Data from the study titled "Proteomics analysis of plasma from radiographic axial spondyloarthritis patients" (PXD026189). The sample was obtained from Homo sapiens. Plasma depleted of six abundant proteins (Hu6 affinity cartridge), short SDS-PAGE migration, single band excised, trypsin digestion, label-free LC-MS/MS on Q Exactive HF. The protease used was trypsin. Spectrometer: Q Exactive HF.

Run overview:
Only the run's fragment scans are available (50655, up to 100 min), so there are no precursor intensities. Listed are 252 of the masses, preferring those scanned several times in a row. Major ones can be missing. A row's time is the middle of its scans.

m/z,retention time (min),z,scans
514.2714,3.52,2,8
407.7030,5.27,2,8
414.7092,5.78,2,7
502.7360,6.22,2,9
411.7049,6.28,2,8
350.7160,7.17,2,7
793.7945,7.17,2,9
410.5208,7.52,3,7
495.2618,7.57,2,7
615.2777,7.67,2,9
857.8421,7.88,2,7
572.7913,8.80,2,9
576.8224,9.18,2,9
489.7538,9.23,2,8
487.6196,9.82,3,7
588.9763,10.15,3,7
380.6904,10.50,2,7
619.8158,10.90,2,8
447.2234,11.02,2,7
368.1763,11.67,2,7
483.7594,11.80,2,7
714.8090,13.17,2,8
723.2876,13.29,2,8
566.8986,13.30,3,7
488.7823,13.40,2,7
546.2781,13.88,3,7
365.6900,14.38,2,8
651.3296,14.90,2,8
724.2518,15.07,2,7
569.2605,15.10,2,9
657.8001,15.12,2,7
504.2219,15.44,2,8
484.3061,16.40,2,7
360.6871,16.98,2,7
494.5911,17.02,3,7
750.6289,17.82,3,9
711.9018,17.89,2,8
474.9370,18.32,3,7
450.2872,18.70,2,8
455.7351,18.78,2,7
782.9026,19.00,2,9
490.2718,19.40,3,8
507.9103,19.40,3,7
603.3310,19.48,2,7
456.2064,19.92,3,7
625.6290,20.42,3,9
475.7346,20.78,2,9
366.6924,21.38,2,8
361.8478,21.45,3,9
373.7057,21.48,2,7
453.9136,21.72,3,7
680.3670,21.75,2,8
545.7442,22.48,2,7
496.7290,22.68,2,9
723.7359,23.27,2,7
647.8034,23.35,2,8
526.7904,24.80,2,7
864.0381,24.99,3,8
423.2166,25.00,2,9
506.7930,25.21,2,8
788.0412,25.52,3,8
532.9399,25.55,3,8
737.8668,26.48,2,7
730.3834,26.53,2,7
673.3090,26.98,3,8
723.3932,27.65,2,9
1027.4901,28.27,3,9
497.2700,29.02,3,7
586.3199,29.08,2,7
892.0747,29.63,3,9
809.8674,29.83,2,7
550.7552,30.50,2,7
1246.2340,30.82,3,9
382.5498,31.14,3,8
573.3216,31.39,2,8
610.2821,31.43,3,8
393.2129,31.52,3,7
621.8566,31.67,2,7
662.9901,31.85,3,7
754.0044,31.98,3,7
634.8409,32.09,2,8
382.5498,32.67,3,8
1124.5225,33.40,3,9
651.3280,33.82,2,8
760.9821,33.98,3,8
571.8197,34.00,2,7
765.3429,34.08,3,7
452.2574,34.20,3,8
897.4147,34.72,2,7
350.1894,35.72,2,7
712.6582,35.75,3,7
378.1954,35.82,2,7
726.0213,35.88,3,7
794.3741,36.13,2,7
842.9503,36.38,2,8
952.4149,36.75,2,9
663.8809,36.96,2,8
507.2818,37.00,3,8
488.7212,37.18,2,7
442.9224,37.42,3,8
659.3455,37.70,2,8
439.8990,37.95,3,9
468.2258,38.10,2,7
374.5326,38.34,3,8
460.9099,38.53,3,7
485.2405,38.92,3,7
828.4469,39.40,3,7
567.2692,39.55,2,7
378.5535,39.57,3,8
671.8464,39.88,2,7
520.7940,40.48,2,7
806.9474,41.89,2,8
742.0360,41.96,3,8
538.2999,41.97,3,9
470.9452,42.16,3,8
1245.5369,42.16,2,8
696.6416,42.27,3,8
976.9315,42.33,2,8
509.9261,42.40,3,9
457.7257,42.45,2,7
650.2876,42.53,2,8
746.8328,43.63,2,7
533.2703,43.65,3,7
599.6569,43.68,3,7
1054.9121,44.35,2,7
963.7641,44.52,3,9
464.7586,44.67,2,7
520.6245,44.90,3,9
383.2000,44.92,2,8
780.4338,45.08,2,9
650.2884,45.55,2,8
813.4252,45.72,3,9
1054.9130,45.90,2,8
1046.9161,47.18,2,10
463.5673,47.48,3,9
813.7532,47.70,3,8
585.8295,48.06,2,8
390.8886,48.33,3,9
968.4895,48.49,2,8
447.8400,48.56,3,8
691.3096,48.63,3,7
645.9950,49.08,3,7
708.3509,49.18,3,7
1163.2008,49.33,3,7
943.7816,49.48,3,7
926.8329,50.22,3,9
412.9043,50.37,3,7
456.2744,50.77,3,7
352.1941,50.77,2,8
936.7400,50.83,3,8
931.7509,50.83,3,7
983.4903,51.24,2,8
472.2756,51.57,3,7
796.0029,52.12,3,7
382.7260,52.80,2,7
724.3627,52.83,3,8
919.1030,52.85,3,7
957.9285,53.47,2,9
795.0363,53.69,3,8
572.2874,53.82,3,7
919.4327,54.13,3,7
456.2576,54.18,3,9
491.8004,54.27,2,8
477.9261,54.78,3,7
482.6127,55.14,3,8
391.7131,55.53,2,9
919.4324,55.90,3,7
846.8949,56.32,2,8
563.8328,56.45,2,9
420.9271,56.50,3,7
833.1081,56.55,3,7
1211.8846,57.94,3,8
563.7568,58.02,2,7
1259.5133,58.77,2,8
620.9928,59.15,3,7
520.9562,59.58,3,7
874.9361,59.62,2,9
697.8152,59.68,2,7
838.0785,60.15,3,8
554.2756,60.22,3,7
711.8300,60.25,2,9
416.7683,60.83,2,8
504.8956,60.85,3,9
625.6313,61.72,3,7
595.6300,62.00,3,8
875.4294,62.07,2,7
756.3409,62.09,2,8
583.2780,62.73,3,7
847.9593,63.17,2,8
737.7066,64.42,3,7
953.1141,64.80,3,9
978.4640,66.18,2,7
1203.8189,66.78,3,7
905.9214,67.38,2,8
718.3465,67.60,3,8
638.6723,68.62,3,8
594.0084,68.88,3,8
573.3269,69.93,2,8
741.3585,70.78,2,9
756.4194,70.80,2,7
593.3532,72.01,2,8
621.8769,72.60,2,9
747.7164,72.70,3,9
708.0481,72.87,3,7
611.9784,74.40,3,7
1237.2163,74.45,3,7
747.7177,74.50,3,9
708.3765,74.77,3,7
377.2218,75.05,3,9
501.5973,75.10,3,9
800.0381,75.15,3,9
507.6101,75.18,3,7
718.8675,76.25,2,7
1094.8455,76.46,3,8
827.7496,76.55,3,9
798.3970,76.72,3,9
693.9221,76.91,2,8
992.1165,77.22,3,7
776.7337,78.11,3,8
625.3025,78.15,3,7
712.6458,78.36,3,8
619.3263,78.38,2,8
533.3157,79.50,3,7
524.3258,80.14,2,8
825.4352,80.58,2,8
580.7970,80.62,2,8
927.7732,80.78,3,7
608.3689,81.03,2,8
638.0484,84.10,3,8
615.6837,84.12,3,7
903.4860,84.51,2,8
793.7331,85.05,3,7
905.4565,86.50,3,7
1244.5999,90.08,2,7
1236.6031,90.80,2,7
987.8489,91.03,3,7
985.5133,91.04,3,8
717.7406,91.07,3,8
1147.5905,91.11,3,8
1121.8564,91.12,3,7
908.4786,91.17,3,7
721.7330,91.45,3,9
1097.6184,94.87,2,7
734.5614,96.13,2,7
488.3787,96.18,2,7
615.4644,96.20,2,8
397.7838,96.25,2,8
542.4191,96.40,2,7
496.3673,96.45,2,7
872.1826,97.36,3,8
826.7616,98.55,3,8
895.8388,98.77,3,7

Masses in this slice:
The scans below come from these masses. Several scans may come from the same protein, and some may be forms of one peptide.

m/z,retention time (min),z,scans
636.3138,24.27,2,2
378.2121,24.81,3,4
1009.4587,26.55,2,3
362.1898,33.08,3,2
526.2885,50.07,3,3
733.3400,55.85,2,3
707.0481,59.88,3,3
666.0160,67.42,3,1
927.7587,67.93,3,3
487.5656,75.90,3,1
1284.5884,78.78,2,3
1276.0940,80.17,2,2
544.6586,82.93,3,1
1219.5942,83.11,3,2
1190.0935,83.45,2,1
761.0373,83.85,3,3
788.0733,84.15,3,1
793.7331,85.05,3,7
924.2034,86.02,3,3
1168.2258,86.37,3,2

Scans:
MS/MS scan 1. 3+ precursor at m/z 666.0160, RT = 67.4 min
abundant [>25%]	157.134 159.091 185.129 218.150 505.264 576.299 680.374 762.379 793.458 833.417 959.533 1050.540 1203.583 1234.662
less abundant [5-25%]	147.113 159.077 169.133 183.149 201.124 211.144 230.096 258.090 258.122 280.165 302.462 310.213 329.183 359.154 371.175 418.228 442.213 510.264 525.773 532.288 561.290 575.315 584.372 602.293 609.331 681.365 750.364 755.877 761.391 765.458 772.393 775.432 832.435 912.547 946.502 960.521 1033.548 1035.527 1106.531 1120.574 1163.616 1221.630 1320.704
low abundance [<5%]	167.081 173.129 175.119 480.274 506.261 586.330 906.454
Explained peaks: 793.458 (b8); 762.379 (y7); 576.299 (y6); 833.417 (y8); 1050.540 (b10); 159.091 (Imm-W); 505.264 (y5); 157.134 (a2); 185.129 (b2); 1234.662 (b12); 1203.583 (y11); 680.374 (b7); 218.150 (y2); 258.090 (internal-PC(cam)); 211.144 (internal-LP); 946.502 (y9); 183.149 (internal-LP-28); 147.113 (y1); 201.124 (y2-17); 371.175 (internal-LPC(cam)); 230.096 (internal-PC(cam)-28); 602.293 (y11(2+)); 258.122 (internal-AW); 765.458 (a8); 525.773 (b10(2+)); 418.228 (y4); 442.213 (internal-PC(cam)LA); 359.154 (internal-ASAQ(deam)); 1163.616 (b11); 1106.531 (y10); 755.877 (y14(2+)); 159.077 (internal-AS); 329.183 (y3-18); 906.454 (y17(2+))
Candidates, best first: {"LAVTTHGLPC(cam)LAWASAQ(deam)AK": 0.95}
Source protein: Prothrombin (F2, P00734)

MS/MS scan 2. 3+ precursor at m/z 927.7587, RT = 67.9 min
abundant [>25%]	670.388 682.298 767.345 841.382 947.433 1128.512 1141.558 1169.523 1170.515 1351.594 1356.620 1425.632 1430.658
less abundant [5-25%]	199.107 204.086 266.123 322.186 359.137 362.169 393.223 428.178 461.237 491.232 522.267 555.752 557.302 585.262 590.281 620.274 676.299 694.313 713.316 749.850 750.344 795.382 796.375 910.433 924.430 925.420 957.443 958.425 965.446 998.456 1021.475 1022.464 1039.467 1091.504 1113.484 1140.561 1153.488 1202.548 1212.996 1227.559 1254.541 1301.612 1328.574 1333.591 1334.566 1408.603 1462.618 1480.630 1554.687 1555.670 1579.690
Explained peaks: 1169.523 (y10); 670.388 (b6); 1141.558 (b11 iso1); 1140.561 (b11); 750.344 (b14(2+)); 557.302 (b5); 957.443 (y8); 1254.541 (b23(2+)); 585.262 (y10(2+)); 461.237 (b9-17(2+))
Candidates, best first: {"GRTLEIPGNSDPN(deam)M(ox)IPDGDFNSYVR": 0.30, "GRTLEIPGNSDPNM(ox)IPDGDFNSYVR as its M+1 isotope": 0.20, "GRTLEIPGN(deam)SDPNM(ox)IPDGDFNSYVR": 0.20, "GRTLEIPGNSDPNM(ox)IPDGDFN(deam)SYVR": 0.10}
Source protein: Complement C4-A (C4A, P0C0L4) (or a close relative), if the peptide is right

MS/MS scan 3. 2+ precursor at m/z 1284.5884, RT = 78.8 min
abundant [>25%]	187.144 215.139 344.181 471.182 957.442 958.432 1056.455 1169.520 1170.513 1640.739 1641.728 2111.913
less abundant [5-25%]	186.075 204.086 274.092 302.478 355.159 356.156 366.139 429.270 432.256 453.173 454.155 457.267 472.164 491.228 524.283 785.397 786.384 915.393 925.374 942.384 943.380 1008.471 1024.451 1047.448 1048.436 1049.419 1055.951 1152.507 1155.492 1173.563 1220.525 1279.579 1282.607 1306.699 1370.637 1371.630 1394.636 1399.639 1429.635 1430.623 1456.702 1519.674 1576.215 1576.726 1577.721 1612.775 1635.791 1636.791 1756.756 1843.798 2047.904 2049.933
Explained peaks: 1170.513 (y10 iso1); 1169.520 (y10); 344.181 (b3); 1056.455 (y19(2+)); 1641.728 (y14); 471.182 (internal-PGNSD); 215.139 (b2); 2111.913 (y19); 187.144 (a2); 957.442 (y8); 1577.721 (y14-64); 2047.904 (y19-64); 524.283 (y4); 785.397 (y6); 1024.451 (y19-64(2+)); 1282.607 (y11); 457.267 (b4); 1152.507 (y10-17); 1843.798 (y16); 356.156 (internal-PGNS); 1399.639 (b13); 1756.756 (y15); 429.270 (a4); 1047.448 (y19-18(2+)); 1429.635 (y12)
Candidates, best first: {"TLEIPGNSDPN(deam)M(ox)IPDGDFNSYVR": 0.95}
Source protein: Complement C4-A (C4A, P0C0L4) (or a close relative)

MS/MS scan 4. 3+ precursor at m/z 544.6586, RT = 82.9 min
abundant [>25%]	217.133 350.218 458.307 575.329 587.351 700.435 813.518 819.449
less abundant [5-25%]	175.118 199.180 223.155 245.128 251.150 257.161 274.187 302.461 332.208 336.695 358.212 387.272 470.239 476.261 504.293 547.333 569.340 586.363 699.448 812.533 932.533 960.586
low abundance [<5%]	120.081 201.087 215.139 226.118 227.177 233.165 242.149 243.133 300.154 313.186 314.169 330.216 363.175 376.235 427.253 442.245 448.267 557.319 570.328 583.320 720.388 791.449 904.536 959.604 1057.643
Explained peaks: 575.329 (b6); 700.435 (y6); 587.351 (y5); 819.449 (b8); 458.307 (y4); 813.518 (y7); 350.218 (b3); 217.133 (internal-PF-28); 175.118 (y1); 332.208 (b3-18); 251.150 (b2); 960.586 (y8); 245.128 (internal-PF); 932.533 (b9); 387.272 (y3); 358.212 (internal-PFL); 274.187 (y2); 504.293 (b5); 470.239 (internal-PGAPF); 199.180 (internal-LL-28); 336.695 (b7(2+)); 547.333 (a6); 223.155 (a2); 257.161 (y2-17); 791.449 (a8); 120.081 (Imm-F); 1057.643 (y9); 215.139 (internal-LQ(deam)-28); 557.319 (b6-18); 243.133 (internal-LQ(deam)); 583.320 (internal-PGAPFL); 226.118 (internal-PGA); 227.177 (internal-LL); 314.169 (internal-LQ(deam)A); 570.328 (y5-17); 904.536 (a9); 201.087 (internal-Q(deam)A); 427.253 (internal-LLQ(deam)A)
Candidates, best first: {"HLVPGAPFLLQ(deam)ALVR": 0.99}
Source protein: Complement C4-A (C4A, P0C0L4) (or a close relative)

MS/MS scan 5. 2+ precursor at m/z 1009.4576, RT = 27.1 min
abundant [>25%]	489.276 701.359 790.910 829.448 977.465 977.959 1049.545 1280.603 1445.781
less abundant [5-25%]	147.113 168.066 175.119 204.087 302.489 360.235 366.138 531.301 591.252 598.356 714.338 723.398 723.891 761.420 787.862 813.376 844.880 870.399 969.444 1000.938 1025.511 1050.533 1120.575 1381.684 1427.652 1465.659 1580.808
Explained peaks: 977.959 (prec-64(2+) iso1); 701.359 (y6); 977.465 (prec-64(2+)); 489.276 (y4); 1049.545 (y9); 829.448 (y7); 1280.603 (y11); 1120.575 (y10); 1000.938 (prec-17(2+)); 844.880 (y14(2+)); 175.119 (y1); 1427.652 (y12); 360.235 (y3); 714.338 (y12(2+)); 787.862 (y13(2+)); 591.252 (b5)
Candidates, best first: {"ITDNM(ox)FC(cam)AGYKPDEGKR": 0.99}
Source protein: Prothrombin (F2, P00734)

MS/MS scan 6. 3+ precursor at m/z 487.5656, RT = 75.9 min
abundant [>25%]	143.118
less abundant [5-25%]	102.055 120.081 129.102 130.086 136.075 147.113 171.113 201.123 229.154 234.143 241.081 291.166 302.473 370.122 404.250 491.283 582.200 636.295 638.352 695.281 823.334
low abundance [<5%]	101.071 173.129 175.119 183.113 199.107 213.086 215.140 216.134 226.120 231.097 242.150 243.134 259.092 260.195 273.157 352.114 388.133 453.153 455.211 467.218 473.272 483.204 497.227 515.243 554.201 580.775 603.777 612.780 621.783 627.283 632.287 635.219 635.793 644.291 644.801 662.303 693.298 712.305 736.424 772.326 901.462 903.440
Explained peaks: 143.118 (a2); 291.166 (y3); 120.081 (Imm-F); 171.113 (b2); 638.352 (y6); 129.102 (y1-18); 491.283 (y5); 147.113 (y1); 582.200 (b5); 404.250 (y4); 102.055 (Imm-E); 695.281 (b6); 234.143 (y2); 201.123 (internal-SL); 241.081 (internal-EE-18); 130.086 (y1-17); 823.334 (b7); 101.071 (Imm-Q); 216.134 (y2-18); 453.153 (b4); 231.097 (internal-EE-28); 259.092 (internal-EE); 215.140 (internal-EL-28); 273.157 (y3-18); 183.113 (internal-SL-18); 473.272 (y5-18); 554.201 (a5); 173.129 (internal-SL-28); 242.150 (internal-LQ); 243.134 (internal-EL)
Candidates, best first: {"GLEEELQFSLGSK with an aluminium ion in place of three protons (+23.958 Da); the site is not settled": 0.90}
Source protein: Complement C4-A (C4A, P0C0L4) (or a close relative)

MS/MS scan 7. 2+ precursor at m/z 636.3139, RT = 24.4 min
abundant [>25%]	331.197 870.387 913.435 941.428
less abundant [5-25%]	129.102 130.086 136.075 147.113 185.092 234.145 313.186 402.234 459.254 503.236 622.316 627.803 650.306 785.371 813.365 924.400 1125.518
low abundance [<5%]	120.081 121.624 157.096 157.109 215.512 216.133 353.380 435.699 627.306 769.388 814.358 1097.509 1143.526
Explained peaks: 941.428 (b8); 331.197 (y3); 913.435 (a8); 870.387 (b7); 147.113 (y1); 234.145 (y2); 129.102 (y1-18); 313.186 (y3-18); 130.086 (y1-17); 813.365 (b6); 459.254 (y5); 650.306 (b5); 185.092 (internal-PS); 1125.518 (b10); 785.371 (a6); 402.234 (y4); 627.803 (prec-17(2+)); 622.316 (y6); 503.236 (b4); 924.400 (b8-17); 136.075 (Imm-Y); 216.133 (y2-18); 157.096 (internal-PS-28); 627.306 (prec-18(2+)); 1097.509 (y10-18); 769.388 (y7); 435.699 (b7(2+)); 120.081 (Imm-F)
Candidates, best first: {"RC(cam)SVFYGAPSK": 0.99}
Source protein: Complement C4-A (C4A, P0C0L4) (or a close relative)

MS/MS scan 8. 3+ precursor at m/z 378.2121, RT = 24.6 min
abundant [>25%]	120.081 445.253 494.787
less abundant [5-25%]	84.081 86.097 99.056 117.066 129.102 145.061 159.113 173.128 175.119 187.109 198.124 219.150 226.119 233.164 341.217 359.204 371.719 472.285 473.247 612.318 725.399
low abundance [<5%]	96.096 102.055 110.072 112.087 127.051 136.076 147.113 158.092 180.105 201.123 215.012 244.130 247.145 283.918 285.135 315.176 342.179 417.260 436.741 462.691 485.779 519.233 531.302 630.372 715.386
Explained peaks: 445.253 (y7(2+)); 494.787 (y8(2+)); 120.081 (Imm-F); 371.719 (y6(2+)); 145.061 (b2); 175.119 (y1); 159.113 (internal-SV-28); 117.066 (a2); 86.097 (Imm-L/I); 359.204 (y3); 226.119 (b3-18); 473.247 (y4); 219.150 (internal-VF-28); 725.399 (y6-17); 612.318 (y5-17); 187.109 (internal-SV); 127.051 (b2-18); 315.176 (y5(2+)); 342.179 (y3-17); 417.260 (internal-FLR); 112.087 (Imm-R-17); 436.741 (y7-17(2+)); 531.302 (internal-FLRN); 244.130 (b3); 158.092 (y1-17); 247.145 (internal-VF); 180.105 (y3(2+)); 485.779 (y8-18(2+))
Candidates, best first: {"GSVFLRNPSR": 0.99}
Source protein: Complement C4-A (C4A, P0C0L4) (or a close relative)

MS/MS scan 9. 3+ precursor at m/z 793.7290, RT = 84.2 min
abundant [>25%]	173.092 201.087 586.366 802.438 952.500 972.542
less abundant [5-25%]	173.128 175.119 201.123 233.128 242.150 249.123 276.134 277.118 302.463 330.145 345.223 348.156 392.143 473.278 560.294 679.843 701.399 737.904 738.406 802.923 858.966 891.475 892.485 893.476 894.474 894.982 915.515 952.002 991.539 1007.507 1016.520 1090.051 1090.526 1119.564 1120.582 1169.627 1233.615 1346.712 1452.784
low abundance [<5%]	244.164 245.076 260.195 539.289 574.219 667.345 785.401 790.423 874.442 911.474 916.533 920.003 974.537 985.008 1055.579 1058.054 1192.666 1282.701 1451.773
Explained peaks: 802.438 (y7); 201.087 (b2); 972.542 (y9); 586.366 (y5); 173.092 (a2); 952.500 (y17(2+) iso1); 952.002 (y17(2+)); 701.399 (y6); 348.156 (b3); 858.966 (y15(2+)); 175.119 (y1); 1233.615 (y11); 894.982 (y16(2+) iso1); 277.118 (internal-EF); 1016.520 (y18(2+)); 1346.712 (y12); 249.123 (internal-EF-28); 1090.051 (y19(2+)); 894.474 (y16(2+)); 915.515 (y8); 330.145 (b3-18); 345.223 (y3); 473.278 (y4); 392.143 (internal-FQ(deam)D); 1007.507 (y18-18(2+)); 738.406 (y13(2+) iso1); 737.904 (y13(2+)); 242.150 (internal-LQ); 1119.564 (y10); 1169.627 (y11-64); 560.294 (y10(2+)); 1058.054 (y19-64(2+)); 574.219 (b5-18); 245.076 (internal-Q(deam)D); 1282.701 (y12-64); 1055.579 (y10-64); 920.003 (y17-64(2+))
Candidates, best first: {"AEFQ(deam)DALEKLNM(ox)GITDLQGLR": 0.30}
Source protein: Complement C4-A (C4A, P0C0L4) (or a close relative), if the peptide is right

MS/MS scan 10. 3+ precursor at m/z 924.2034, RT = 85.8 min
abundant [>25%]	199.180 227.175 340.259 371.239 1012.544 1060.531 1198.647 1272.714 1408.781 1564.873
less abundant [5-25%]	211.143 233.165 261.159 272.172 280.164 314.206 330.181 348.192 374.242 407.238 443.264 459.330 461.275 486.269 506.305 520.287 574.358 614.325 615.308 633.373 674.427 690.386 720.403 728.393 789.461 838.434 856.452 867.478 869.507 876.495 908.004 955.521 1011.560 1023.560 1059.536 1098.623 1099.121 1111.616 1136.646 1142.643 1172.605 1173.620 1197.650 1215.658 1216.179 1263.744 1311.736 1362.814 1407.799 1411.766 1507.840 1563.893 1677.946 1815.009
Explained peaks: 227.175 (b2); 1408.781 (y13); 199.180 (a2); 1012.544 (y9); 1564.873 (y15); 340.259 (b3); 1272.714 (y24(2+)); 371.239 (y3); 1198.647 (y11); 1099.121 (y21(2+)); 1216.179 (y23(2+)); 856.452 (y7); 272.172 (y2); 1362.814 (b13); 1142.643 (y22(2+)); 728.393 (y6); 1677.946 (y16); 1815.009 (y17); 1111.616 (y10); 615.308 (y5); 348.192 (internal-LFS); 955.521 (y8); 261.159 (internal-LF); 233.165 (internal-LF-28); 1263.744 (b12); 486.269 (y4); 908.004 (y17(2+)); 1507.840 (y14); 330.181 (internal-LFS-18); 461.275 (internal-LLFS); 407.238 (internal-VHLG); 1311.736 (y12); 574.358 (b5); 633.373 (internal-PSVVHL); 520.287 (internal-PSVVH); 211.143 (internal-PL); 374.242 (internal-LLF); 838.434 (y7-18)
Candidates, best first: {"LLLFSPSVVHLGVPLSVGVQLQ(deam)DVPR": 0.95}
Source protein: Complement C4-A (C4A, P0C0L4) (or a close relative)

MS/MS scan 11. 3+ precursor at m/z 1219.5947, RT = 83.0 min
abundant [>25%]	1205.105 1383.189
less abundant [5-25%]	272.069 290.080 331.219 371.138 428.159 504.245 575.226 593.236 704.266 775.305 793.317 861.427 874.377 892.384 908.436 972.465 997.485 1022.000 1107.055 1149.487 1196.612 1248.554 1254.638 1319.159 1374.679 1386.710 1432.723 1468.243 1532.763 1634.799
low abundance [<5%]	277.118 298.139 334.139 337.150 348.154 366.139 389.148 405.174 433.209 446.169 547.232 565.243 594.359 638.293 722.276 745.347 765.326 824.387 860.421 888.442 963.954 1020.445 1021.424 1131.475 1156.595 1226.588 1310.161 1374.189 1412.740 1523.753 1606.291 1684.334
Explained peaks: 1205.105 (y21(2+)); 1383.189 (y24(2+)); 1254.638 (y22(2+)); 908.436 (y15(2+)); 1468.243 (y26(2+)); 1319.159 (y23(2+)); 1432.723 (y25(2+)); 1374.679 (y24-17(2+)); 997.485 (y7); 1634.799 (y29(2+)); 1532.763 (y27(2+)); 290.080 (b2); 428.159 (b4-18); 793.317 (b7); 704.266 (b6-18); 775.305 (b7-18); 575.226 (b5-18); 1107.055 (y19(2+)); 892.384 (b8); 972.465 (y16(2+)); 1149.487 (b10); 331.219 (y2); 272.069 (b2-18); 1248.554 (b11); 371.138 (b3-18); 593.236 (b5); 874.377 (b8-18); 1196.612 (y21-17(2+)); 1022.000 (y17(2+)); 722.276 (b6); 1131.475 (b10-18); 1606.291 (y28(2+)); 389.148 (b3); 1684.334 (y30(2+)); 405.174 (internal-GFEA); 1374.189 (y24-18(2+)); 963.954 (y16-17(2+)); 446.169 (b4); 433.209 (internal-VGFE); 565.243 (a5); 1020.445 (b9); 745.347 (y11(2+)); 824.387 (y13(2+)); 334.139 (internal-GFE); 1310.161 (y23-18(2+)); 348.154 (internal-FEA); 277.118 (internal-FE); 594.359 (internal-PVGLVQ); 1523.753 (y27-18(2+)); 638.293 (y9(2+)); 765.326 (a7); 1156.595 (y20(2+))
Candidates, best first: {"EC(cam)VGFEAVQEVPVGLVQPASATLYDYYNPERR": 0.99}
Source protein: Complement C4-A (C4A, P0C0L4) (or a close relative)

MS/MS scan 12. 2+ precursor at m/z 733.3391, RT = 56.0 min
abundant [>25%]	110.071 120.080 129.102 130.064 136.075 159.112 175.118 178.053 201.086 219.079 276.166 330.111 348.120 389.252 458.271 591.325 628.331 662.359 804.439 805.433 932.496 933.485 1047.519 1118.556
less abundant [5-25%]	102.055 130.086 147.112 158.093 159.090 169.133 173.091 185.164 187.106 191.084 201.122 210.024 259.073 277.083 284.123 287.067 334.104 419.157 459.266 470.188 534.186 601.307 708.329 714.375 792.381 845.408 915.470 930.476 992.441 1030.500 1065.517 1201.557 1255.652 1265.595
Explained peaks: 1118.556 (y10); 1047.519 (y9); 804.439 (y7); 348.120 (b3); 932.496 (y8); 389.252 (y3); 175.118 (y1); 219.079 (internal-M(ox)A); 201.086 (b2); 276.166 (y2); 330.111 (b3-18); 334.104 (internal-M(ox)AD); 915.470 (y8-17); 191.084 (internal-M(ox)A-28); 173.091 (a2); 534.186 (b5); 419.157 (b4); 284.123 (b3-64); 259.073 (internal-EM(ox)-18); 1265.595 (y11); 277.083 (internal-EM(ox)); 470.188 (b5-64); 1030.500 (y9-17); 102.055 (Imm-E); 158.093 (y1-17); 159.090 (Imm-W)
Candidates, best first: {"AEM(ox)ADQASAWLTR": 0.98}
Source protein: Complement C4-A (C4A, P0C0L4)

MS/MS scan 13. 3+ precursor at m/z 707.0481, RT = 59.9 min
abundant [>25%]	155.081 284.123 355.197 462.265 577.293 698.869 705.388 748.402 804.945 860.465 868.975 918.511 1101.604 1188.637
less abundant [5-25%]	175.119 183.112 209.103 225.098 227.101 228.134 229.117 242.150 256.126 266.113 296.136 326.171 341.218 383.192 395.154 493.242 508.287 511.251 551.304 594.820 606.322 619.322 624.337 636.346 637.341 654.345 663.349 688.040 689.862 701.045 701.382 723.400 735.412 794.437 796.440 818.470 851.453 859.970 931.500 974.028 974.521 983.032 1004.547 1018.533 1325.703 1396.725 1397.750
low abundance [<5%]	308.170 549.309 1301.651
Explained peaks: 284.123 (b3); 1101.604 (y9); 868.975 (y15(2+)); 155.081 (b2); 860.465 (y15-17(2+)); 804.945 (y14(2+)); 1188.637 (y10); 748.402 (y13(2+)); 705.388 (y6); 355.197 (a4); 918.511 (y16(2+)); 462.265 (y4); 698.869 (y12(2+)); 577.293 (y5); 383.192 (b4); 818.470 (y7); 983.032 (y17(2+)); 663.349 (y11(2+)); 859.970 (y15-18(2+)); 227.101 (internal-PE); 1325.703 (y11); 551.304 (y9(2+)); 1396.725 (y12); 594.820 (y10(2+)); 256.126 (a3); 1018.533 (b10); 1004.547 (y8); 624.337 (b6); 511.251 (b5); 229.117 (internal-EV); 209.103 (internal-AH); 296.136 (internal-AHS); 701.382 (prec-18(3+) iso1); 341.218 (internal-VQL); 974.521 (y17-17(2+)); 931.500 (b9); 796.440 (y14-17(2+)); 225.098 (internal-HS); 326.171 (internal-PEV); 266.113 (b3-18); 689.862 (y12-18(2+)); 654.345 (y11-18(2+)); 175.119 (y1); 688.040 (y18(3+)); 723.400 (b7); 794.437 (b8); 228.134 (internal-VQ); 606.322 (b6-18); 701.045 (prec-18(3+)); 493.242 (b5-18); 974.028 (y17-18(2+)); 242.150 (internal-QL); 308.170 (internal-VAH); 1301.651 (b12)
Candidates, best first: {"GPEVQLVAHSPWLKDSLSR": 0.99}
Source protein: Complement C4-A (C4A, P0C0L4) (or a close relative)

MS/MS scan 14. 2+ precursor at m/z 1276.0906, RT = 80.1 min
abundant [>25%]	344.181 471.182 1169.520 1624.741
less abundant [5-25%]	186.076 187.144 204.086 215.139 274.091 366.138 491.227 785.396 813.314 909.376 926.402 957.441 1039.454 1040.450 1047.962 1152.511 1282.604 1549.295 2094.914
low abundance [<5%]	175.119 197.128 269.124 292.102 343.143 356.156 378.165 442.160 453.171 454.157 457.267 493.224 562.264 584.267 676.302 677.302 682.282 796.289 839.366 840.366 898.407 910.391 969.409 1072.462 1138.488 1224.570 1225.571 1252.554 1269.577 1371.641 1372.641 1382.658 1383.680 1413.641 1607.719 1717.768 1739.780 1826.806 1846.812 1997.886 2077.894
Against scan 3, this peptide measures about 17.00 Da lighter. The peaks in common include scan 3's b2, b3, b4, y6, y8, y10 and y11. Shifted by that mass: that scan's b13 to 1382.658, y14 to 1624.741, y15 to 1739.780, y16 to 1826.806, y19 to 2094.914.
Explained peaks: 1169.520 (y10); 1624.741 (y14); 471.182 (internal-PGNSD); 344.181 (b3); 2094.914 (y19); 957.441 (y8); 1047.962 (y19(2+)); 215.139 (b2); 187.144 (a2); 1282.604 (y11); 785.396 (y6); 1039.454 (y19-17(2+)); 1826.806 (y16); 1269.577 (b12); 1382.658 (b13); 1739.780 (y15); 269.124 (internal-PGN); 1225.571 (y22(2+)); 175.119 (y1); 1413.641 (y12); 457.267 (b4); 2077.894 (y19-17); 1607.719 (y14-17); 1072.462 (y9); 356.156 (internal-PGNS); 343.143 (internal-PNM); 197.128 (b2-18); 1252.554 (b12-17)
Candidates, best first: {"TLEIPGNSDPNMIPDGDFNSYVR": 0.99}
Source protein: Complement C4-A (C4A, P0C0L4) (or a close relative)

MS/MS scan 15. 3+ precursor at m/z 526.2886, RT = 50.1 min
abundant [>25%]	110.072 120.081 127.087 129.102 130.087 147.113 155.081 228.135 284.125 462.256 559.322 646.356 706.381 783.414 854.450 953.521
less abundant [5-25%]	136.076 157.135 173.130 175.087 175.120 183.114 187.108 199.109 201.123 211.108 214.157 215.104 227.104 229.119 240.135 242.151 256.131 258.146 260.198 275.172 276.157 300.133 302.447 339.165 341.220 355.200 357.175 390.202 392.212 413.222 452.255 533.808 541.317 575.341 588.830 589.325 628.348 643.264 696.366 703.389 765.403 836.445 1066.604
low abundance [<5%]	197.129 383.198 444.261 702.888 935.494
Relative to scan 13, this peptide measures about 542.28 Da lighter. Shared peaks include scan 13's b2, b3 and b4. Moved by the same mass, divided by the ion's charge: scan 13's y9 to 559.322 (y4 here), y10 to 646.356 (y5 here), y11 to 783.414 (y6 here), y11(2+) to 392.212 (y6(2+) here), y12 to 854.450 (y7 here).
Explained peaks: 127.087 (a2); 155.081 (b2); 129.102 (y1-18); 284.125 (b3); 854.450 (y7); 147.113 (y1); 706.381 (b7-17); 559.322 (y4); 646.356 (y5); 228.135 (internal-VQ); 953.521 (y8); 130.087 (y1-17); 110.072 (Imm-H); 783.414 (y6); 201.123 (internal-EV-28); 1066.604 (y9); 339.165 (internal-EVQ-18); 589.325 (y10-17(2+)); 357.175 (internal-EVQ); 256.131 (a3); 260.198 (y2); 836.445 (y7-18); 227.104 (internal-PE); 211.108 (internal-EV-18); 341.220 (internal-VQL); 765.403 (y6-18); 199.109 (internal-PE-28); 229.119 (internal-EV); 242.151 (internal-QL); 541.317 (y4-18); 533.808 (y9(2+)); 413.222 (internal-PW(ox)L); 628.348 (y5-18); 300.133 (internal-PW(ox)); 392.212 (y6(2+)); 214.157 (internal-QL-28); 355.200 (a4); 588.830 (y10-18(2+)); 444.261 (y3-18); 383.198 (b4); 702.888 (y12-18(2+))
Candidates, best first: {"GPEVQLVAHSPW(ox)LK": 0.70}
Source protein: Complement C4-A (C4A, P0C0L4) (or a close relative), if the peptide is right

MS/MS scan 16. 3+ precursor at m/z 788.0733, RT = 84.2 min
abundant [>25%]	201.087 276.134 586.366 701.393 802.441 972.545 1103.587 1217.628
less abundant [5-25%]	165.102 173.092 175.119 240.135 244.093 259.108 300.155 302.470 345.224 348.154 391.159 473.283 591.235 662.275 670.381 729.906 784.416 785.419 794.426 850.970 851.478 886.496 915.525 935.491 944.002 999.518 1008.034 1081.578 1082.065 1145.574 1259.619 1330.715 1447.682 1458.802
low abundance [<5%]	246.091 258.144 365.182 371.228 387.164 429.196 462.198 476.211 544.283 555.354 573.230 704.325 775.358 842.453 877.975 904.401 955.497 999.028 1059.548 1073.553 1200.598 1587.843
Explained peaks: 802.441 (y7); 972.545 (y9); 1217.628 (y11); 201.087 (b2); 586.366 (y5); 701.393 (y6); 276.134 (internal-FQ); 1103.587 (y10); 173.092 (a2); 915.525 (y8); 1330.715 (y12); 944.002 (y17(2+)); 345.224 (y3); 473.283 (y4); 999.518 (y18-17(2+)); 1081.578 (y19(2+)); 391.159 (internal-FQD); 886.496 (y16(2+)); 175.119 (y1); 348.154 (b3); 1259.619 (b11); 729.906 (y13(2+)); 1145.574 (b10); 1008.034 (y18(2+)); 240.135 (internal-EK-18); 935.491 (y17-17(2+)); 851.478 (y15(2+) iso1); 1458.802 (y13); 785.419 (y7-17); 662.275 (b6); 591.235 (b5); 300.155 (internal-DAL); 794.426 (y14(2+)); 244.093 (internal-QD); 850.970 (y15(2+)); 1447.682 (b13); 775.358 (b7); 429.196 (internal-DALE); 1200.598 (y11-17); 904.401 (b8); 462.198 (internal-FQDA); 877.975 (y16-17(2+)); 999.028 (y18-18(2+)); 573.230 (b5-18); 246.091 (internal-NM); 1587.843 (y14); 371.228 (internal-LEK); 258.144 (internal-EK); 842.453 (y15-17(2+)); 476.211 (b4)
Candidates, best first: {"AEFQDALEKLNMGITDLQGLR": 0.99}
Source protein: Complement C4-A (C4A, P0C0L4) (or a close relative)

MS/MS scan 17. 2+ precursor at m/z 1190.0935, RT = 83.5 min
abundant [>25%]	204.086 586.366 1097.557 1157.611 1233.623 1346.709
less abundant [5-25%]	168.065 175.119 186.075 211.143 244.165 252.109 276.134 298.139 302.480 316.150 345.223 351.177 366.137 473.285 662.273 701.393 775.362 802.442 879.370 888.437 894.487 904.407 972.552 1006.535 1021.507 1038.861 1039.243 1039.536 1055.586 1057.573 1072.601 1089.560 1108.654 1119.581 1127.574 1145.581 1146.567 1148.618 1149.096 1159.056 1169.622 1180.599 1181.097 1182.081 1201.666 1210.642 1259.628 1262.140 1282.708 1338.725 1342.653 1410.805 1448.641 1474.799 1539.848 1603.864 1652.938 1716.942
Explained peaks: 1157.611 (prec-64(2+)); 586.366 (y5); 1233.623 (y11); 1346.709 (y12); 1145.581 (b10); 1169.622 (y11-64); 802.442 (y7); 1282.708 (y12-64); 1474.799 (y13); 972.552 (y9); 1539.848 (y14-64); 1181.097 (prec-17(2+)); 1410.805 (y13-64); 175.119 (y1); 662.273 (b6); 894.487 (y16(2+)); 345.223 (y3); 775.362 (b7); 1259.628 (b11); 904.407 (b8); 1180.599 (prec-18(2+)); 1055.586 (y10-64); 1342.653 (b12-64); 701.393 (y6); 1127.574 (b10-18); 1089.560 (y19(2+)); 473.285 (y4); 1119.581 (y10); 1716.942 (y15); 1652.938 (y15-64)
Candidates, best first: {"AEFQDALEKLNM(ox)GITDLQGLR as its M+1 isotope": 0.90}
Source protein: Complement C4-A (C4A, P0C0L4) (or a close relative)

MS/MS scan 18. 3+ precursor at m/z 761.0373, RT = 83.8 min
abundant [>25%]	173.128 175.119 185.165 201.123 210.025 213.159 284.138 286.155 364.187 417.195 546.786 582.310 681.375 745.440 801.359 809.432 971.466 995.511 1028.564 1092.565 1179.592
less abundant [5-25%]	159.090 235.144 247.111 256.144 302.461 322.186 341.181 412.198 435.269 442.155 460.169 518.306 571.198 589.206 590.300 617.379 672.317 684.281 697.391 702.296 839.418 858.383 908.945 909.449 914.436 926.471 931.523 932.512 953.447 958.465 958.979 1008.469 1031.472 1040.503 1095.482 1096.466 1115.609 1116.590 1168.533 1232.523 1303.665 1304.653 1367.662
Explained peaks: 1092.565 (y8); 1028.564 (y8-64); 809.432 (y6); 185.165 (a2); 801.359 (b8); 546.786 (y8(2+)); 995.511 (y7); 681.375 (y5); 971.466 (b10); 213.159 (b2); 1179.592 (y9); 284.138 (internal-PW); 175.119 (y1); 582.310 (y4); 322.186 (y2); 159.090 (Imm-W); 1367.662 (y11); 256.144 (internal-PW-28); 412.198 (internal-PWQ); 247.111 (internal-VM(ox)); 617.379 (y5-64); 1303.665 (y11-64); 518.306 (y4-64); 435.269 (y3); 590.300 (y9(2+)); 914.436 (b9); 953.447 (b10-18); 672.317 (b7)
Candidates, best first: {"IVEGSDAEIGMSPWQVM(ox)LFR": 0.99}
Source protein: Prothrombin (F2, P00734)

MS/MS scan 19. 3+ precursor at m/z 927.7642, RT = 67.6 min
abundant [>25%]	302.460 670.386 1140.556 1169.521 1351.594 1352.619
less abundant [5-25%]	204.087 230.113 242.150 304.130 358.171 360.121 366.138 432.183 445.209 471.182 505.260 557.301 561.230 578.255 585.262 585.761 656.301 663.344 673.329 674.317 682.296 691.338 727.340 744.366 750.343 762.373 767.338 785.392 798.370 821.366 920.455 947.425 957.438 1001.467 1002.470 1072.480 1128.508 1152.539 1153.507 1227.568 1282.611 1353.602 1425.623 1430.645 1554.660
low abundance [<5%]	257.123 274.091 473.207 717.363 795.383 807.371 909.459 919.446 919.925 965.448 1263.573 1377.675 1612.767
Against scan 3, the neutral mass is about 213.11 Da heavier. Recurring here: that scan's y6, y8, y10 and y11. Shifted by that mass: that scan's b3 to 557.301 (b5 here), b4 to 670.386 (b6 here), b13 to 1612.767 (b15 here).
Explained peaks: 1169.521 (y10); 670.386 (b6); 1140.556 (b11); 1352.619 (b13); 957.438 (y8); 557.301 (b5); 471.182 (internal-PGNSD); 585.761 (y10(2+) iso1); 585.262 (y10(2+)); 785.392 (y6); 1353.602 (y24-18(2+)); 1072.480 (y9); 1282.611 (y11); 360.121 (internal-PN(deam)M(ox)); 798.370 (b15-17(2+)); 750.343 (b14(2+)); 821.366 (y14(2+)); 1612.767 (b15); 473.207 (internal-PN(deam)M(ox)I)
Candidates, best first: {"GRTLEIPGNSDPN(deam)M(ox)IPDGDFNSYVR": 0.85}
Source protein: Complement C4-A (C4A, P0C0L4) (or a close relative)

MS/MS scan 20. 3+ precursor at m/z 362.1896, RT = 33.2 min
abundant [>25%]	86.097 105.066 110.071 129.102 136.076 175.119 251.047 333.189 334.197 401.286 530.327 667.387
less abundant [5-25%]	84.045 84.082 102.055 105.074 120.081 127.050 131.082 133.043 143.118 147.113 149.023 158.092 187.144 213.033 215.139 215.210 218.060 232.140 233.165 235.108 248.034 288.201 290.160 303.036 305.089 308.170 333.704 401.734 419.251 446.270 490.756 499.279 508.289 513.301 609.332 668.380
Explained peaks: 86.097 (Imm-L/I); 110.071 (Imm-H); 530.327 (y4); 175.119 (y1); 334.197 (y5(2+)); 401.286 (y3); 667.387 (y5); 288.201 (y2); 308.170 (internal-GLH); 218.060 (internal-C(cam)G); 490.756 (y8-17(2+)); 133.043 (Imm-C(cam)); 419.251 (y7(2+)); 158.092 (y1-17); 513.301 (y4-17); 305.089 (b3)
Candidates, best first: {"SC(cam)GLHQ(deam)LLR": 0.99}
Source protein: Complement C4-A (C4A, P0C0L4) (or a close relative)

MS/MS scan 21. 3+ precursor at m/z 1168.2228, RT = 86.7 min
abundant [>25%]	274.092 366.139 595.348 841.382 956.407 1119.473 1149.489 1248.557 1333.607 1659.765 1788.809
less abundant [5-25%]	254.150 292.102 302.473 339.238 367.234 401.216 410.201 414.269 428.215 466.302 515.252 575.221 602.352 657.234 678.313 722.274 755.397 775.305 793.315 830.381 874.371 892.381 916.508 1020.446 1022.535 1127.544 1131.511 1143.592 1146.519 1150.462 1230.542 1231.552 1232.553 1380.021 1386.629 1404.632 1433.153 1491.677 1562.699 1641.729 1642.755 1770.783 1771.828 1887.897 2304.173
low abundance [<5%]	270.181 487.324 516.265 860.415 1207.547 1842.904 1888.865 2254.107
Explained peaks: 1659.765 (y14); 1119.473 (y8); 1248.557 (b11); 1333.607 (y10); 956.407 (y7); 1149.489 (b10); 1788.809 (y15); 595.348 (internal-PVGLVQ(deam)); 841.382 (y6); 254.150 (internal-PVG); 1232.553 (y9); 401.216 (y3); 515.252 (y4); 892.381 (b8); 1404.632 (y11); 1491.677 (y12); 367.234 (internal-PVGL); 678.313 (y5); 1887.897 (y16); 466.302 (internal-PVGLV); 793.315 (b7); 1127.544 (y20(2+)); 775.305 (b7-18); 830.381 (y14(2+)); 1020.446 (b9); 1770.783 (y15-18); 1231.552 (b11-17); 1641.729 (y14-18); 1230.542 (b11-18); 874.371 (b8-18); 722.274 (b6); 1386.629 (y11-18); 1562.699 (y13); 575.221 (b5-18); 428.215 (internal-EAVQ); 1642.755 (y14-17); 1842.904 (b17); 270.181 (internal-VGL); 2254.107 (y20)
Candidates, best first: {"EC(cam)VGFEAVQEVPVGLVQ(deam)PASATLYDYYNPER as its M+1 isotope": 0.90}
Source protein: Complement C4-A (C4A, P0C0L4) (or a close relative)

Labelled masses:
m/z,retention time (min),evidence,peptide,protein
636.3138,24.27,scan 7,RC(cam)SVFYGAPSK,C4A (or a close relative)
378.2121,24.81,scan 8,GSVFLRNPSR,C4A (or a close relative)
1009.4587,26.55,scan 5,ITDNM(ox)FC(cam)AGYKPDEGKR,F2
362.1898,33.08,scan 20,SC(cam)GLHQ(deam)LLR,C4A (or a close relative)
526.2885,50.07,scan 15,GPEVQLVAHSPW(ox)LK (uncertain),"C4A (or a close relative), if the peptide is right"
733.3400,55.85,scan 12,AEM(ox)ADQASAWLTR,C4A
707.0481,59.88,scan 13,GPEVQLVAHSPWLKDSLSR,C4A (or a close relative)
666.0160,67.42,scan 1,LAVTTHGLPC(cam)LAWASAQ(deam)AK,F2
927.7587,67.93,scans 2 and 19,GRTLEIPGNSDPN(deam)M(ox)IPDGDFNSYVR,C4A (or a close relative)
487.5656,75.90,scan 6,"GLEEELQFSLGSK, carrying an aluminium ion in place of three protons (+23.958 Da) at an undetermined site",C4A (or a close relative)
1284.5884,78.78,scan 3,TLEIPGNSDPN(deam)M(ox)IPDGDFNSYVR,C4A (or a close relative)
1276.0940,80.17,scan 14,TLEIPGNSDPNMIPDGDFNSYVR,C4A (or a close relative)
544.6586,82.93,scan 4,HLVPGAPFLLQ(deam)ALVR,C4A (or a close relative)
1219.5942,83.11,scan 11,EC(cam)VGFEAVQEVPVGLVQPASATLYDYYNPERR,C4A (or a close relative)
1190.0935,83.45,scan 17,AEFQDALEKLNM(ox)GITDLQGLR as its M+1 isotope,C4A (or a close relative)
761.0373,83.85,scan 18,IVEGSDAEIGMSPWQVM(ox)LFR,F2
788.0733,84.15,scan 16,AEFQDALEKLNMGITDLQGLR,C4A (or a close relative)
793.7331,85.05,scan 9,AEFQ(deam)DALEKLNM(ox)GITDLQGLR (only a guess),"C4A (or a close relative), if the peptide is right"
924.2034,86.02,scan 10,LLLFSPSVVHLGVPLSVGVQLQ(deam)DVPR,C4A (or a close relative)
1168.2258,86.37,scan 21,EC(cam)VGFEAVQEVPVGLVQ(deam)PASATLYDYYNPER as its M+1 isotope,C4A (or a close relative)

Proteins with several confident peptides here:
- Scans 1, 5 and 18: 3 peptides of Prothrombin (F2, P00734). These scans cover residues 225-243, 364-383 and 544-560 of its 622 residues.
- Scans 3, 4, 6, 7, 8, 10, 11, 12, 13, 14, 16, 17, 19, 20 and 21: 13 peptides of Complement C4-A (C4A, P0C0L4). These scans cover residues 23-48, 54-63, 96-123, 317-337, 377-391, 955-979, 1279-1291, 1353-1365 and 1534-1575 of its 1744 residues. 12 of the peptides could also come from a close relative. Scans 2, 9 and 15 may belong here too.